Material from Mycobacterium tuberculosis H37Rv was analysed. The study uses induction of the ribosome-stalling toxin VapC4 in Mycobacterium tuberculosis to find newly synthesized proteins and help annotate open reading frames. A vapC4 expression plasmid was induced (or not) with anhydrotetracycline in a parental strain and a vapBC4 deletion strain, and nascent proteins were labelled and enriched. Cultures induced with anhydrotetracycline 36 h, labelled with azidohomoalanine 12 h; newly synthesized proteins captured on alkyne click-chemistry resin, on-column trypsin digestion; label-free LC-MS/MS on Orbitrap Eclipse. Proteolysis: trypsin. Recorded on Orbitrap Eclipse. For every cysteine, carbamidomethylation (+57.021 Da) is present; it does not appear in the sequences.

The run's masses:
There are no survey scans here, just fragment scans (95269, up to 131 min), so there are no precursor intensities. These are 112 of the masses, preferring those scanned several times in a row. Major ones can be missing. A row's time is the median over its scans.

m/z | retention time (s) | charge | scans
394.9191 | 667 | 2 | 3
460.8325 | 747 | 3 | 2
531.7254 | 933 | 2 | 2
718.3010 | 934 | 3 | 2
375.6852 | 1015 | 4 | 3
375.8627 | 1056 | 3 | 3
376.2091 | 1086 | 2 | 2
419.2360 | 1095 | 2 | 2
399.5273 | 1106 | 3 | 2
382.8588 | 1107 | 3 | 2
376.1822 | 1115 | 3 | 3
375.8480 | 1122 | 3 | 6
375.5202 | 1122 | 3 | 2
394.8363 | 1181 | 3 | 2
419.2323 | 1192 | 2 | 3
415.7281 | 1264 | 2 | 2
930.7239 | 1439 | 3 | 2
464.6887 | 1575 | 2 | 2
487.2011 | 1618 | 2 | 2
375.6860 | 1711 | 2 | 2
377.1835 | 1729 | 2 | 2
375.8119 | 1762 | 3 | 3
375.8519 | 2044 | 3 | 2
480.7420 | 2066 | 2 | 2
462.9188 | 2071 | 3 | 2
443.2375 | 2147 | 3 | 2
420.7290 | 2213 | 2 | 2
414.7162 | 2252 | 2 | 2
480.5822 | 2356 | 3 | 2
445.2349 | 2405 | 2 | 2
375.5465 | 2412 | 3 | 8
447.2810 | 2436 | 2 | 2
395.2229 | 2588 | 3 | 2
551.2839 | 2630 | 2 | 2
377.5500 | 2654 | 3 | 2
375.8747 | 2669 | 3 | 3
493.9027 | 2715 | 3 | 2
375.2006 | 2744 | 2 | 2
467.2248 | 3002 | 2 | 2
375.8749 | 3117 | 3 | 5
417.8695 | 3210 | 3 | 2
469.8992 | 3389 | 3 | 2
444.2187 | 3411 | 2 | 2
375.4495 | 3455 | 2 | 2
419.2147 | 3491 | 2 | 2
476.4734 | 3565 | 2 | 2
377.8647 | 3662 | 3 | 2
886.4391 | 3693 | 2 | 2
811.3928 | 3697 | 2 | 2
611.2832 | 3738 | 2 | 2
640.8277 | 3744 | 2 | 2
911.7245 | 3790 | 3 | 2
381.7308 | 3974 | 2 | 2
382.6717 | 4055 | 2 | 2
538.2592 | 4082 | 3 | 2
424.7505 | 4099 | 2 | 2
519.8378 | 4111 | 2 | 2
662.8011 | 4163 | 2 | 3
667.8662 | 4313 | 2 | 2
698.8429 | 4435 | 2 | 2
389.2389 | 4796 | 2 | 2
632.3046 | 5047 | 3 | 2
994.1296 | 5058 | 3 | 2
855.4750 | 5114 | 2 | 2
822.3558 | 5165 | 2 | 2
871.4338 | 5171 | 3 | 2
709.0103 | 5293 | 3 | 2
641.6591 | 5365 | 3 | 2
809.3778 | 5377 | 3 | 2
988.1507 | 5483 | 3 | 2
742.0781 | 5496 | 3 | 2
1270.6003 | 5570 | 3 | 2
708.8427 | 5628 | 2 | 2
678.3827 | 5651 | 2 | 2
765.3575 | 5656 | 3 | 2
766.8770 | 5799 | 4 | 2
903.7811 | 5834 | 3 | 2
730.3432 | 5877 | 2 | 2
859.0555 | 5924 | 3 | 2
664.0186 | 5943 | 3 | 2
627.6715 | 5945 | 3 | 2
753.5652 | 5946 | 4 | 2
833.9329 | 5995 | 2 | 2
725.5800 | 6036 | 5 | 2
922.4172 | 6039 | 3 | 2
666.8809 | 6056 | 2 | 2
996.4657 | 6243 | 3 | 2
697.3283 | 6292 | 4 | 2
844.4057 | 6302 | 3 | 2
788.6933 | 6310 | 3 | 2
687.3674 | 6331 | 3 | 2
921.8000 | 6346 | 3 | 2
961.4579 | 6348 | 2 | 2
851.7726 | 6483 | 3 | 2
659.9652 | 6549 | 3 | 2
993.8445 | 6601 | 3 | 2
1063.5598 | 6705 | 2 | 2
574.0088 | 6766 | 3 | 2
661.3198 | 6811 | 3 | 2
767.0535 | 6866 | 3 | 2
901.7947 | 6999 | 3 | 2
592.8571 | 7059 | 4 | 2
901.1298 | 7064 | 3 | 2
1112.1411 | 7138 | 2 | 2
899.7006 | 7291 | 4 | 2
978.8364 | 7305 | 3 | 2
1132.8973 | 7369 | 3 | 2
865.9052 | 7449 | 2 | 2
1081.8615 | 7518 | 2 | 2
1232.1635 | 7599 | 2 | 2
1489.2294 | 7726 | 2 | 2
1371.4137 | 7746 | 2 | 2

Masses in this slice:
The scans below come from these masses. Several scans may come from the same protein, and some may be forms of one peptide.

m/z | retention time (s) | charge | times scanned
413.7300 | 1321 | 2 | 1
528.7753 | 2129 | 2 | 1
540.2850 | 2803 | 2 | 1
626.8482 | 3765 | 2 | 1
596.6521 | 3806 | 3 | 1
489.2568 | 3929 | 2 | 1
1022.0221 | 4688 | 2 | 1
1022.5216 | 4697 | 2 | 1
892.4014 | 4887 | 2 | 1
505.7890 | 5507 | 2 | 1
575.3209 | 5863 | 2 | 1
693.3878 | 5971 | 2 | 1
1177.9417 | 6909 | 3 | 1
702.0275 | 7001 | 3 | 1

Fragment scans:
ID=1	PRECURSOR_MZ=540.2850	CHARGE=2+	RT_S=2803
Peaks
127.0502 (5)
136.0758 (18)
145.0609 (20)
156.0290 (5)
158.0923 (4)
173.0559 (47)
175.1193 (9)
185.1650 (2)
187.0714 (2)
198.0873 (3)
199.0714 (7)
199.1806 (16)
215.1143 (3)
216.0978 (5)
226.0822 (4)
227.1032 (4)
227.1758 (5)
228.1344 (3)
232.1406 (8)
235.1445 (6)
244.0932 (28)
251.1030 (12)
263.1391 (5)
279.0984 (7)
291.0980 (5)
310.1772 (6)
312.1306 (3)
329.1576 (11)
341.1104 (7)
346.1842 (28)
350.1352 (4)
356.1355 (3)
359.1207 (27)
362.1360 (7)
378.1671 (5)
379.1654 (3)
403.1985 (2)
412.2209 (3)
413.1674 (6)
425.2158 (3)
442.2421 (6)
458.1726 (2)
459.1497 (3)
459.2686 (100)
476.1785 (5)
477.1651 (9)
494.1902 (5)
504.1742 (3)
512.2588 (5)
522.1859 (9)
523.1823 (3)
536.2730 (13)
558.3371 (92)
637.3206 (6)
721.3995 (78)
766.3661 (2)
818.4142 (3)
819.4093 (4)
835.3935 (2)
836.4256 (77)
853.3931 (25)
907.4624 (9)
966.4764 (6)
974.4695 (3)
Hits:
* ILSETPEYK: 90%
From: ATP-dependent RNA helicase DeaD (deaD, P9WH05)
Peak assignments:
- y2 +YK, 310.18
- y4 +PE, 536.27
- y5 +T, 637.32
- y6 +E, 766.37
- y7 +S, 853.39
- y8 +L, 966.48
- b2 +IL, 227.18
- a2, 199.18
- imm Y, 136.08

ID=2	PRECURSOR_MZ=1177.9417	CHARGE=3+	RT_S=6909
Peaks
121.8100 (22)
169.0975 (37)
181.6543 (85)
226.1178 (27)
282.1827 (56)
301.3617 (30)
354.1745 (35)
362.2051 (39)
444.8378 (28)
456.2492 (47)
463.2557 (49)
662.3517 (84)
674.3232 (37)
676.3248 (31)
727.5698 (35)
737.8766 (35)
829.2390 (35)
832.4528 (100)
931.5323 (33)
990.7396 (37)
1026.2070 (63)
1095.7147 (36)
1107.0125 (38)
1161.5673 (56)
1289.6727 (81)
Hits:
* AIGDVGYESPTAIQAATIPALMAGSDVVGLAQTGTGK at M+1: 60%
From: ATP-dependent RNA helicase DeaD (deaD, P9WH05), if the peptide is right
Peak assignments:
- y4, 362.21
- y5 +T, 463.26
- y7 +AQ, 662.35
- y9 +GL, 832.45
- y10 +V, 931.53
- y14, 1289.67
- b5, 456.25
- b7 +GY, 676.32
- b12, 1161.57
- y16-NH3²⁺, 737.88
- internal PA, 169.10
- internal IPA, 282.18

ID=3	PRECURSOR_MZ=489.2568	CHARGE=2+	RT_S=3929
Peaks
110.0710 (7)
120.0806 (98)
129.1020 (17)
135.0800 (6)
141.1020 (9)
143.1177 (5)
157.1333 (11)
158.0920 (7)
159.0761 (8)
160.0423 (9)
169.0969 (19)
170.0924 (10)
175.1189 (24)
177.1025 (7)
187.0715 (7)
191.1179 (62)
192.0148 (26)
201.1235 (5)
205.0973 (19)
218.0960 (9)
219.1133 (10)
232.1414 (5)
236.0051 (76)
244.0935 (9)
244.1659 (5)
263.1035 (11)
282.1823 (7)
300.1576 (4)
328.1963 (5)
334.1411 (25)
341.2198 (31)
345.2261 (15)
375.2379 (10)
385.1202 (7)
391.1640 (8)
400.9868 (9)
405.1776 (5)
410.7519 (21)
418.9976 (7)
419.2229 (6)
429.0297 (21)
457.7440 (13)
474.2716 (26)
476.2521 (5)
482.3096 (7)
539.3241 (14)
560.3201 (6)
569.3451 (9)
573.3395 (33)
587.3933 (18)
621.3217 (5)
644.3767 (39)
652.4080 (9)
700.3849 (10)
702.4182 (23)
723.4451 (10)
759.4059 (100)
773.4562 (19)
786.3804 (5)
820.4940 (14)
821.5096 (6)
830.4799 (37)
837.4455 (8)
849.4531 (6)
Hits:
* AFDAVELGR: 99%
From: Uncharacterized protein Rv0887c (Rv0887c, P9WKQ3)
Peak assignments:
- y1 +R, 175.12
- y2 +G, 232.14
- y3 +L, 345.23
- y4 +E, 474.27
- y5 +V, 573.34
- y6 +A, 644.38
- y7 +D, 759.41
- b2 +AF, 219.11
- b3 +D, 334.14
- b4 +A, 405.18
- y1-NH3, 158.09
- y3-NH3, 328.20
- a2, 191.12
- internal DA-CO, 159.08
- internal DA, 187.07
- internal FD, 263.10
- internal AVE, 300.16
- imm F, 120.08
Another precursor seems to contribute: FGADIVVTR, 2+, precursor 489.27. Ions: b2 205.10, y3 375.24, b4 391.16, y5 587.39, y6 702.42, y7 773.46, y8 830.48

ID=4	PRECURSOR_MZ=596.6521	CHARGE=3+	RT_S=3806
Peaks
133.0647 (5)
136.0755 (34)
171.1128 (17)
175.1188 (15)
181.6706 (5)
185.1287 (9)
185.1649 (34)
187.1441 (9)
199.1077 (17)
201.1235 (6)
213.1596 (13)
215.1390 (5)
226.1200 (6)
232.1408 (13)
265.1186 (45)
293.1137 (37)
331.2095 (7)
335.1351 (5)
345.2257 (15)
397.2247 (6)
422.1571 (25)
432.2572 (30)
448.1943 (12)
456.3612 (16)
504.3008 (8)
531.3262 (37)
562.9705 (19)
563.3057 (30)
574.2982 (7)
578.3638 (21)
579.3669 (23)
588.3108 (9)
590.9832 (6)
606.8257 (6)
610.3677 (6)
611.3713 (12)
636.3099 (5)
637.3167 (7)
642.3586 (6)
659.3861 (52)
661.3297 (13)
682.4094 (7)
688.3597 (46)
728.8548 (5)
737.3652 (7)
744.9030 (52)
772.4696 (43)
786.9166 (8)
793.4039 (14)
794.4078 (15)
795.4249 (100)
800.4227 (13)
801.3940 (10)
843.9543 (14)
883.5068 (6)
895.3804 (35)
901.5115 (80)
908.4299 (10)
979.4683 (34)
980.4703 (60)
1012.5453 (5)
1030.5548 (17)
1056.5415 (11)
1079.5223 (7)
Hits:
* TPTLYRPAGGLSNDAVR: 99%
From: Possible glycosyl hydrolase (Rv1096, O53444)
Peak assignments:
- y1 +R, 175.12
- y3 +AV, 345.23
- y5 +ND, 574.30
- y6 +S, 661.33
- y11, 1056.54
- y12²⁺ +R, 606.83
- y13²⁺ +Y, 688.36
- y14²⁺ +L, 744.90
- y15²⁺ +T, 795.42
- y16²⁺ +P, 843.95
- y16³⁺, 562.97
- b2 +TP, 199.11
- y15-NH3²⁺, 786.92
- a2, 171.11
- prec-NH3³⁺, 590.98
- internal PAG, 226.12
- imm Y, 136.08
- y16³⁺ iso1, 563.31
Another precursor seems to contribute: YEELQVTVGR, 2+, precursor 597.31. Ions: y2 232.14, b2 293.11, y3 331.21, b3 422.16, y4 432.26, y5 531.33, y6 659.39, y7 772.47, y8 901.51, y9 1030.55

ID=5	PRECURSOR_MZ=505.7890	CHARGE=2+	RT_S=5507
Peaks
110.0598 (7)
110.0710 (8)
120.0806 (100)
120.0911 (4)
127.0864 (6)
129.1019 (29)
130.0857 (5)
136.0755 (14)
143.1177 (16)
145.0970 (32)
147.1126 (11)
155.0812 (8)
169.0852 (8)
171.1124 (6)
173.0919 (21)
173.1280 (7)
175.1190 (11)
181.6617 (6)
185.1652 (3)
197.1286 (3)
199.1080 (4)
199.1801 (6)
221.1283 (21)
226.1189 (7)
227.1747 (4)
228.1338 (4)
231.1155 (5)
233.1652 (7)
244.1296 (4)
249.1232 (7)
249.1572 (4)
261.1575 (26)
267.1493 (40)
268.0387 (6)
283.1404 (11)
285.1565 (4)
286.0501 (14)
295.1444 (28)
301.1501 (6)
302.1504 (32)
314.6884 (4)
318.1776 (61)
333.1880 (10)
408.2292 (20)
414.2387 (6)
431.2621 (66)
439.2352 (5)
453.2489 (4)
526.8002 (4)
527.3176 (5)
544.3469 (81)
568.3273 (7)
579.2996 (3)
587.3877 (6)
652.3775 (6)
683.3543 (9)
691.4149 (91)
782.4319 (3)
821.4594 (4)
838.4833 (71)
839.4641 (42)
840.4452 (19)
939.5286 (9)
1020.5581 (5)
Hits:
* ATFFLIGNK: 99%
From: Possible glycosyl hydrolase (Rv1096, O53444)
Peak assignments:
- y1 +K, 147.11
- y2 +N, 261.16
- y3 +G, 318.18
- y4 +I, 431.26
- y5 +L, 544.35
- y6 +F, 691.41
- y7 +F, 838.48
- y8 +T, 939.53
- b2 +AT, 173.09
- y1-H2O, 129.10
- y1-NH3, 130.09
- y2-NH3, 244.13
- y3-NH3, 301.15
- y4-NH3, 414.24
- y5-NH3, 527.32
- y7-NH3, 821.46
- b2-H2O, 155.08
- b3-H2O, 302.15
- a2, 145.10
- internal IG-CO, 143.12
- internal IG, 171.11
- internal LI-CO, 199.18
- internal TF-CO, 221.13
- internal LI, 227.17
- internal TF-H2O, 231.12
- internal TF, 249.12
- internal FF-CO, 267.15
- internal IGN, 285.16
- internal FF, 295.14
- internal FFL, 408.23
- imm F, 120.08

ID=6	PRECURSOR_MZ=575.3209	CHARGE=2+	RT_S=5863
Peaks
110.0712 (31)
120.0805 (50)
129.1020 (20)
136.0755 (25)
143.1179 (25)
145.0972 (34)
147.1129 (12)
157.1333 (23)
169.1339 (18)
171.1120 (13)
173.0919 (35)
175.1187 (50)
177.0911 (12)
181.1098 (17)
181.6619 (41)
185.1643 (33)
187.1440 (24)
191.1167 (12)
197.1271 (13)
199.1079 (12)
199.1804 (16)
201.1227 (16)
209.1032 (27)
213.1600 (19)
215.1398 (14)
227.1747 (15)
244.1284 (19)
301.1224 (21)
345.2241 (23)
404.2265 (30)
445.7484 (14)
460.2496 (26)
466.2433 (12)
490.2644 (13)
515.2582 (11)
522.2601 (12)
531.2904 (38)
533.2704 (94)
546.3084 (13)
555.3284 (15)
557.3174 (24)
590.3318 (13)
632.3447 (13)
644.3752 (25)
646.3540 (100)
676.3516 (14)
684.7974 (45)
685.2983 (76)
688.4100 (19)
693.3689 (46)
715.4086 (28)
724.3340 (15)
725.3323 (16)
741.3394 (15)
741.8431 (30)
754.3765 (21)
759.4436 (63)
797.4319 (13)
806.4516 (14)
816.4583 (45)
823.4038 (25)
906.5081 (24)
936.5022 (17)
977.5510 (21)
Hits:
* TAAFAIPMLSK: 99%
From: ATP-dependent RNA helicase DeaD (deaD, P9WH05)
Peak assignments:
- y1 +K, 147.11
- y6, 688.41
- y7 +A, 759.44
- y8 +F, 906.51
- y9 +A, 977.55
- b2 +TA, 173.09
- b3 +A, 244.13
- y1-H2O, 129.10
- a2, 145.10
- imm F, 120.08

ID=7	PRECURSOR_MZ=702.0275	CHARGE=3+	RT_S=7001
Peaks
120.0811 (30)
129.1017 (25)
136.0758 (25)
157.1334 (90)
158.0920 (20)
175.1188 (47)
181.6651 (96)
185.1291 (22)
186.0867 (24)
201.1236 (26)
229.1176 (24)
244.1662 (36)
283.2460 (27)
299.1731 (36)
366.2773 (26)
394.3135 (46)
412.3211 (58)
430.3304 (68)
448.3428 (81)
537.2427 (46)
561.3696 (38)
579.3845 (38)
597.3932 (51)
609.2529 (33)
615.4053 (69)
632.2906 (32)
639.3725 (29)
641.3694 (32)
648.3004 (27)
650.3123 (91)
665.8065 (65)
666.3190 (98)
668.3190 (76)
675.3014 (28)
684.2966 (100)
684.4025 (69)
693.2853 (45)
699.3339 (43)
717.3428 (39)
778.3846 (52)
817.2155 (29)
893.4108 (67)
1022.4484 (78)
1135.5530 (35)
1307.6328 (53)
Hits:
* ALNAGATVVTALEDQLW(kyn)GDR: 40%
From: Uncharacterized protein Rv0887c (Rv0887c, P9WKQ3), if the peptide is right
Peak assignments:
- y1 +R, 175.12
- y4 +W(kyn)GD, 537.24
- y6 +QL, 778.38
- y7 +D, 893.41
- y8 +E, 1022.45
- y9 +L, 1135.55
- y11 +TA, 1307.63
- b2 +AL, 185.13
- b3 +N, 299.17
- y1-NH3, 158.09
- a2, 157.13

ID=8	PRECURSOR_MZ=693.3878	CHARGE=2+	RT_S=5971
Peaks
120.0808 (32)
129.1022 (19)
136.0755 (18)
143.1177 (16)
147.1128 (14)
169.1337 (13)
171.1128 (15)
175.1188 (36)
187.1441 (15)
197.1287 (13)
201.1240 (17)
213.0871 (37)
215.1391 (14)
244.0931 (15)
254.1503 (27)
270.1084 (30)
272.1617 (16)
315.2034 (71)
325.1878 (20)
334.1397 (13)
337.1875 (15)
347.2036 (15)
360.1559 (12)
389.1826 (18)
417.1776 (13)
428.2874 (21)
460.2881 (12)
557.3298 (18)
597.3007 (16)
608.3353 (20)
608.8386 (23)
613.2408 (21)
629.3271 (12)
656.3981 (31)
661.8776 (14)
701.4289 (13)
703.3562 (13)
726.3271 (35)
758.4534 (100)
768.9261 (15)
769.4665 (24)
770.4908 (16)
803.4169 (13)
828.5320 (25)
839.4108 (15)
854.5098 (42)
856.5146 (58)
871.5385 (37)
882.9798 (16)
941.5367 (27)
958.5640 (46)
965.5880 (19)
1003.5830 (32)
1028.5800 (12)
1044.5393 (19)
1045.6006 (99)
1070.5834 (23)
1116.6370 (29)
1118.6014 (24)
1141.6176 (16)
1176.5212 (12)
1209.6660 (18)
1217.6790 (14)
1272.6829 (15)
Hits:
* IGPDFSLVELPAK: 99%
From: ATP-dependent RNA helicase DeaD (deaD, P9WH05)
Peak assignments:
- y1 +K, 147.11
- y3 +PA, 315.20
- y4 +L, 428.29
- y5 +E, 557.33
- y6 +V, 656.40
- y8 +SL, 856.51
- y9 +F, 1003.58
- y10 +D, 1118.60
- y11²⁺ +P, 608.34
- y12 +G, 1272.68
- b2 +IG, 171.11
- y1-H2O, 129.10
- y2-NH3, 201.12
- a2, 143.12
- internal GPD, 270.11
- internal PDF, 360.16
- internal GPDF, 417.18
- imm F, 120.08
- y11²⁺ iso1, 608.84
Another precursor seems to contribute: GGEADLDVLDEHGTVLLAVR, 3+, precursor 693.70. Ions: y1 175.12, b3 244.09, y8 828.53, y9 965.59, y11 1209.67

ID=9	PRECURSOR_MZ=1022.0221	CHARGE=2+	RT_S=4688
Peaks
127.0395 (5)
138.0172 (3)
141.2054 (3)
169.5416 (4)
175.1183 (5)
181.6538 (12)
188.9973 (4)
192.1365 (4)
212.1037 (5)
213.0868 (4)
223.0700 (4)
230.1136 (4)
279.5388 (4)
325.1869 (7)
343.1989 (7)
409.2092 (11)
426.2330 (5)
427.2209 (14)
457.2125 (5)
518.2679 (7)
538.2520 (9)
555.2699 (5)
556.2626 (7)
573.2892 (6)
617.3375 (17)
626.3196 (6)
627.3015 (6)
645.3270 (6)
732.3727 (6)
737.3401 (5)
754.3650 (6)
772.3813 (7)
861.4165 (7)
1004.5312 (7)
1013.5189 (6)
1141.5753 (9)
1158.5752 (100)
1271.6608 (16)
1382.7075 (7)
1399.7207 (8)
Hits:
* QTLTEAQLPTVEDVNTQR: 99%
From: ATP-dependent RNA helicase DeaD (deaD, P9WH05)
Peak assignments:
- y1 +R, 175.12
- y4 +NTQ, 518.27
- y5 +V, 617.34
- y6 +D, 732.37
- y7 +E, 861.42
- y10 +PTV, 1158.58
- y11 +L, 1271.66
- y12 +Q, 1399.72
- b2 +QT, 230.11
- b3 +L, 343.20
- b5 +TE, 573.29
- b7 +AQ, 772.38
- b2-H2O, 212.10
- b2-NH3, 213.09
- b3-H2O, 325.19
- b4-H2O, 426.23
- b4-NH3, 427.22
- b5-NH3, 556.26
- b6-H2O, 626.32
- b6-NH3, 627.30
- prec-NH3²⁺, 1013.52

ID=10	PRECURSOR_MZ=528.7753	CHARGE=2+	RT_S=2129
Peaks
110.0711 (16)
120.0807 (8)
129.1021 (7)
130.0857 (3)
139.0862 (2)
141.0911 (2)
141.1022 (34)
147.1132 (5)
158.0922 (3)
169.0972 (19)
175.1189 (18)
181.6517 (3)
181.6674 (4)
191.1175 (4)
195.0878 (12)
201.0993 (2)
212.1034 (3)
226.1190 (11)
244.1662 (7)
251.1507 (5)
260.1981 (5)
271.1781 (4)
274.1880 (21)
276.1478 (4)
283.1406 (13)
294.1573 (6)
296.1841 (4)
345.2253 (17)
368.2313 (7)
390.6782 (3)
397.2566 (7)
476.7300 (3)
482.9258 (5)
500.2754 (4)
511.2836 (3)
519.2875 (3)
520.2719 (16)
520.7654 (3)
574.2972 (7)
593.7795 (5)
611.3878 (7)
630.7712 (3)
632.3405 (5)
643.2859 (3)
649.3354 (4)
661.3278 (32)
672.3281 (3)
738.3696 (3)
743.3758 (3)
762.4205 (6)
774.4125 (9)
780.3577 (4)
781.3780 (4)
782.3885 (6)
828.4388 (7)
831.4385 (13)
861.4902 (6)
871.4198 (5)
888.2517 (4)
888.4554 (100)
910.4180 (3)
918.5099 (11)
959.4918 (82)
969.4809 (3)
Against scan 4, the neutral mass is about 731.40 Da lighter. The peaks in common include scan 4's y1, y3, y5 and y6.
Hits:
* PAGGLSNDAVR: 99%
From: Possible glycosyl hydrolase (Rv1096, O53444)
Peak assignments:
- y1 +R, 175.12
- y2 +V, 274.19
- y3 +A, 345.23
- y5 +ND, 574.30
- y6 +S, 661.33
- y7 +L, 774.41
- y8 +G, 831.44
- y9 +G, 888.46
- y10 +A, 959.49
- b2 +PA, 169.10
- b3 +G, 226.12
- b4 +G, 283.14
- y1-NH3, 158.09
- a2, 141.10

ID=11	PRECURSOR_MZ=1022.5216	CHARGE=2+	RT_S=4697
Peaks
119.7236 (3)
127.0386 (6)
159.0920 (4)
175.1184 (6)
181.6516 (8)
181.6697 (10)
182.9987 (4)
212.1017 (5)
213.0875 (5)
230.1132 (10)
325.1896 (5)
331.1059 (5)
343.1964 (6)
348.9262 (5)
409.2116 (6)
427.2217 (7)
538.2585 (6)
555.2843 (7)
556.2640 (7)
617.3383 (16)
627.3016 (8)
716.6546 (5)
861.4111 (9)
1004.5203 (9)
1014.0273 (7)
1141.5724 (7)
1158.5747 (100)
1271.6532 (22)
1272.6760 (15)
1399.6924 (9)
Hits:
* QTLTEAQLPTVEDVNTQR at M+1: 90%
From: ATP-dependent RNA helicase DeaD (deaD, P9WH05)
Peak assignments:
- y1 +R, 175.12
- y5, 617.34
- y7 +ED, 861.41
- y10 +PTV, 1158.57
- y11 +L, 1271.65
- b2 +QT, 230.11
- b3 +L, 343.20
- b2-H2O, 212.10
- b2-NH3, 213.09
- b3-H2O, 325.19
- b4-NH3, 427.22
- b5-H2O, 555.28
- b5-NH3, 556.26
- b6-NH3, 627.30

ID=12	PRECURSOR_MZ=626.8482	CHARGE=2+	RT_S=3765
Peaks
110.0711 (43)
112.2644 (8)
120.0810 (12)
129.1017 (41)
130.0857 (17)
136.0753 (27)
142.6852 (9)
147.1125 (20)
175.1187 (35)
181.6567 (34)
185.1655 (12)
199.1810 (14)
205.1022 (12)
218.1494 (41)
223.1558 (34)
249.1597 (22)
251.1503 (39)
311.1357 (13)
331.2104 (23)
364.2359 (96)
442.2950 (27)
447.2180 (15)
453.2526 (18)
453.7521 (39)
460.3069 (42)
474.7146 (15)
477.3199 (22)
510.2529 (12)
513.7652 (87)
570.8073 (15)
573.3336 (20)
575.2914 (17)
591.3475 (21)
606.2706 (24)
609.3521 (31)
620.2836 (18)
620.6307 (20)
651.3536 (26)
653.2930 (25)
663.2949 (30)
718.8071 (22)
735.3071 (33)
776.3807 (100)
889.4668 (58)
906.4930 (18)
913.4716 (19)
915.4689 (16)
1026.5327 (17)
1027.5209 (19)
Hits:
* LLHILTDNDAK: 99%
From: Possible glycosyl hydrolase (Rv1096, O53444)
Peak assignments:
- y1 +K, 147.11
- y2 +A, 218.15
- y4 +ND, 447.22
- y6 +TD, 663.29
- y7 +L, 776.38
- y8 +I, 889.47
- y9 +H, 1026.53
- y9²⁺, 513.77
- b3 +LLH, 364.24
- b4 +I, 477.32
- y1-H2O, 129.10
- y1-NH3, 130.09
- a2, 199.18
- internal LH-CO, 223.16
- internal LH, 251.15
- imm H, 110.07

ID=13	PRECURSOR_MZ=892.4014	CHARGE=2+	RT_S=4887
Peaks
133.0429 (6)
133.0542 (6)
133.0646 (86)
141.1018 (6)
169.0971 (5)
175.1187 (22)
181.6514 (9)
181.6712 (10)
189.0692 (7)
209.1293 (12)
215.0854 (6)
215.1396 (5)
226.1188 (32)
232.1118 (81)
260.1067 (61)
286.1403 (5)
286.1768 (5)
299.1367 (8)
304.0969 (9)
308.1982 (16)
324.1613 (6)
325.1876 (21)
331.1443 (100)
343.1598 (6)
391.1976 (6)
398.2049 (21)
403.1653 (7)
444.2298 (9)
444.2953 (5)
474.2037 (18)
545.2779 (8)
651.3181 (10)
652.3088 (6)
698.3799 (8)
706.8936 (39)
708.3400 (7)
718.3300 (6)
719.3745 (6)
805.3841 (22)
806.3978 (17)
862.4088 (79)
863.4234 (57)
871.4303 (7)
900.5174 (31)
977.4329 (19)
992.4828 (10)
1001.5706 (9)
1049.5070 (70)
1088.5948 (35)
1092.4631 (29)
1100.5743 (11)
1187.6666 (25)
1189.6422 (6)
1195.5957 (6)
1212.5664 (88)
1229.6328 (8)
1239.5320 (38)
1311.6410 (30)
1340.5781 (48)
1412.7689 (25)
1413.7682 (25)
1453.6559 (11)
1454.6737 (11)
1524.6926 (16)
Hits:
* CVALTFDDGPGPYTDR: 99%
From: Possible glycosyl hydrolase (Rv1096, O53444)
Peak assignments:
- y1 +R, 175.12
- y3 +TD, 391.20
- y5 +PY, 651.32
- y6 +G, 708.34
- y7 +P, 805.38
- y8 +G, 862.41
- y9 +D, 977.43
- y10 +D, 1092.46
- y11 +F, 1239.53
- y12 +T, 1340.58
- y13 +L, 1453.66
- y14 +A, 1524.69
- b2 +CV, 260.11
- b3 +A, 331.14
- b4 +L, 444.23
- b5 +T, 545.28
- y13-H2O²⁺, 718.33
- a1, 133.04
- a2, 232.11
- internal LT, 215.14
- internal ALT, 286.18
Another precursor seems to contribute: VADGMVYGEGSSGMGVLR, 2+, precursor 892.92. Ions: b3 286.14, b4 343.16, y4 444.30, b5 474.20, y10 992.48, y11 1049.51, y12 1212.57, y13 1311.64

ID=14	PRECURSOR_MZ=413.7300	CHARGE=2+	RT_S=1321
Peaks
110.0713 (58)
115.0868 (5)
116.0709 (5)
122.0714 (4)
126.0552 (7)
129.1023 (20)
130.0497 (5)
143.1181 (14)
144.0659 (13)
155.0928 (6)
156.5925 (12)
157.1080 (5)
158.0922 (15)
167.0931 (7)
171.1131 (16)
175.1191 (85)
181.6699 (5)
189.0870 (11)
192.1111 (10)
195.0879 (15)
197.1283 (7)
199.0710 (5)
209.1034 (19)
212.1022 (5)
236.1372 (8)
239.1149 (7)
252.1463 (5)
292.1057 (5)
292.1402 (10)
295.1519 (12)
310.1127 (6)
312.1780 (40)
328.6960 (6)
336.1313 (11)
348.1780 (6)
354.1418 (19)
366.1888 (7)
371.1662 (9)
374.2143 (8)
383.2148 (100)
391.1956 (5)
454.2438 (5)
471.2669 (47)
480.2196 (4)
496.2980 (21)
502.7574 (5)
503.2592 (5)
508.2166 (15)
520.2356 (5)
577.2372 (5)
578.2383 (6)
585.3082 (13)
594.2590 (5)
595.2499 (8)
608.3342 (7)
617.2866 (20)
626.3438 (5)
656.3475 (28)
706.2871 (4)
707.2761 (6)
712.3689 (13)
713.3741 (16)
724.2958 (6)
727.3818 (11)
Hits:
* VAANPAGAR: 99%
From: Possible glycosyl hydrolase (Rv1096, O53444)
Peak assignments:
- y1 +R, 175.12
- y4 +AGA, 374.21
- y5 +P, 471.27
- y5²⁺, 236.14
- y6 +N, 585.31
- y7 +A, 656.35
- y8 +A, 727.38
- b2 +VA, 171.11
- y1-H2O, 157.11
- y1-NH3, 158.09
- y5-NH3, 454.24
- a2, 143.12

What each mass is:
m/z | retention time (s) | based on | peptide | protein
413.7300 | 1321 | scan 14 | VAANPAGAR | Possible glycosyl hydrolase (O53444)
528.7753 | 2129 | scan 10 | PAGGLSNDAVR | Possible glycosyl hydrolase (O53444)
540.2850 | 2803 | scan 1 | ILSETPEYK | deaD
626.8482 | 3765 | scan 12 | LLHILTDNDAK | Possible glycosyl hydrolase (O53444)
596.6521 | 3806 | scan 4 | TPTLYRPAGGLSNDAVR | Possible glycosyl hydrolase (O53444)
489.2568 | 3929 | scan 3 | AFDAVELGR | Rv0887c
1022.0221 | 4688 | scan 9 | QTLTEAQLPTVEDVNTQR | deaD
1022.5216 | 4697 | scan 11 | QTLTEAQLPTVEDVNTQR at M+1 | deaD
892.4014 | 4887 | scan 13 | CVALTFDDGPGPYTDR | Possible glycosyl hydrolase (O53444)
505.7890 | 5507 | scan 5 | ATFFLIGNK | Possible glycosyl hydrolase (O53444)
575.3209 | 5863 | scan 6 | TAAFAIPMLSK | deaD
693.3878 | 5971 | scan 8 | IGPDFSLVELPAK | deaD
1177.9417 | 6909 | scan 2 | AIGDVGYESPTAIQAATIPALMAGSDVVGLAQTGTGK at M+1 (uncertain) | deaD, if the peptide is right
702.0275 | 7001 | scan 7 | ALNAGATVVTALEDQLW(kyn)GDR (only a guess) | Rv0887c, if the peptide is right

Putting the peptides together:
- Scans 1, 6, 8, 9 and 11: 4 peptides of ATP-dependent RNA helicase DeaD (deaD, P9WH05). These scans cover residues 64-74, 180-188, 371-388 and 507-519 of its 563 residues. Scan 2 may belong here too.
- Scans 4, 5, 10, 12, 13 and 14: 6 peptides of Possible glycosyl hydrolase (Rv1096, O53444). These scans cover residues 48-92 and 137-153 of its 291 residues.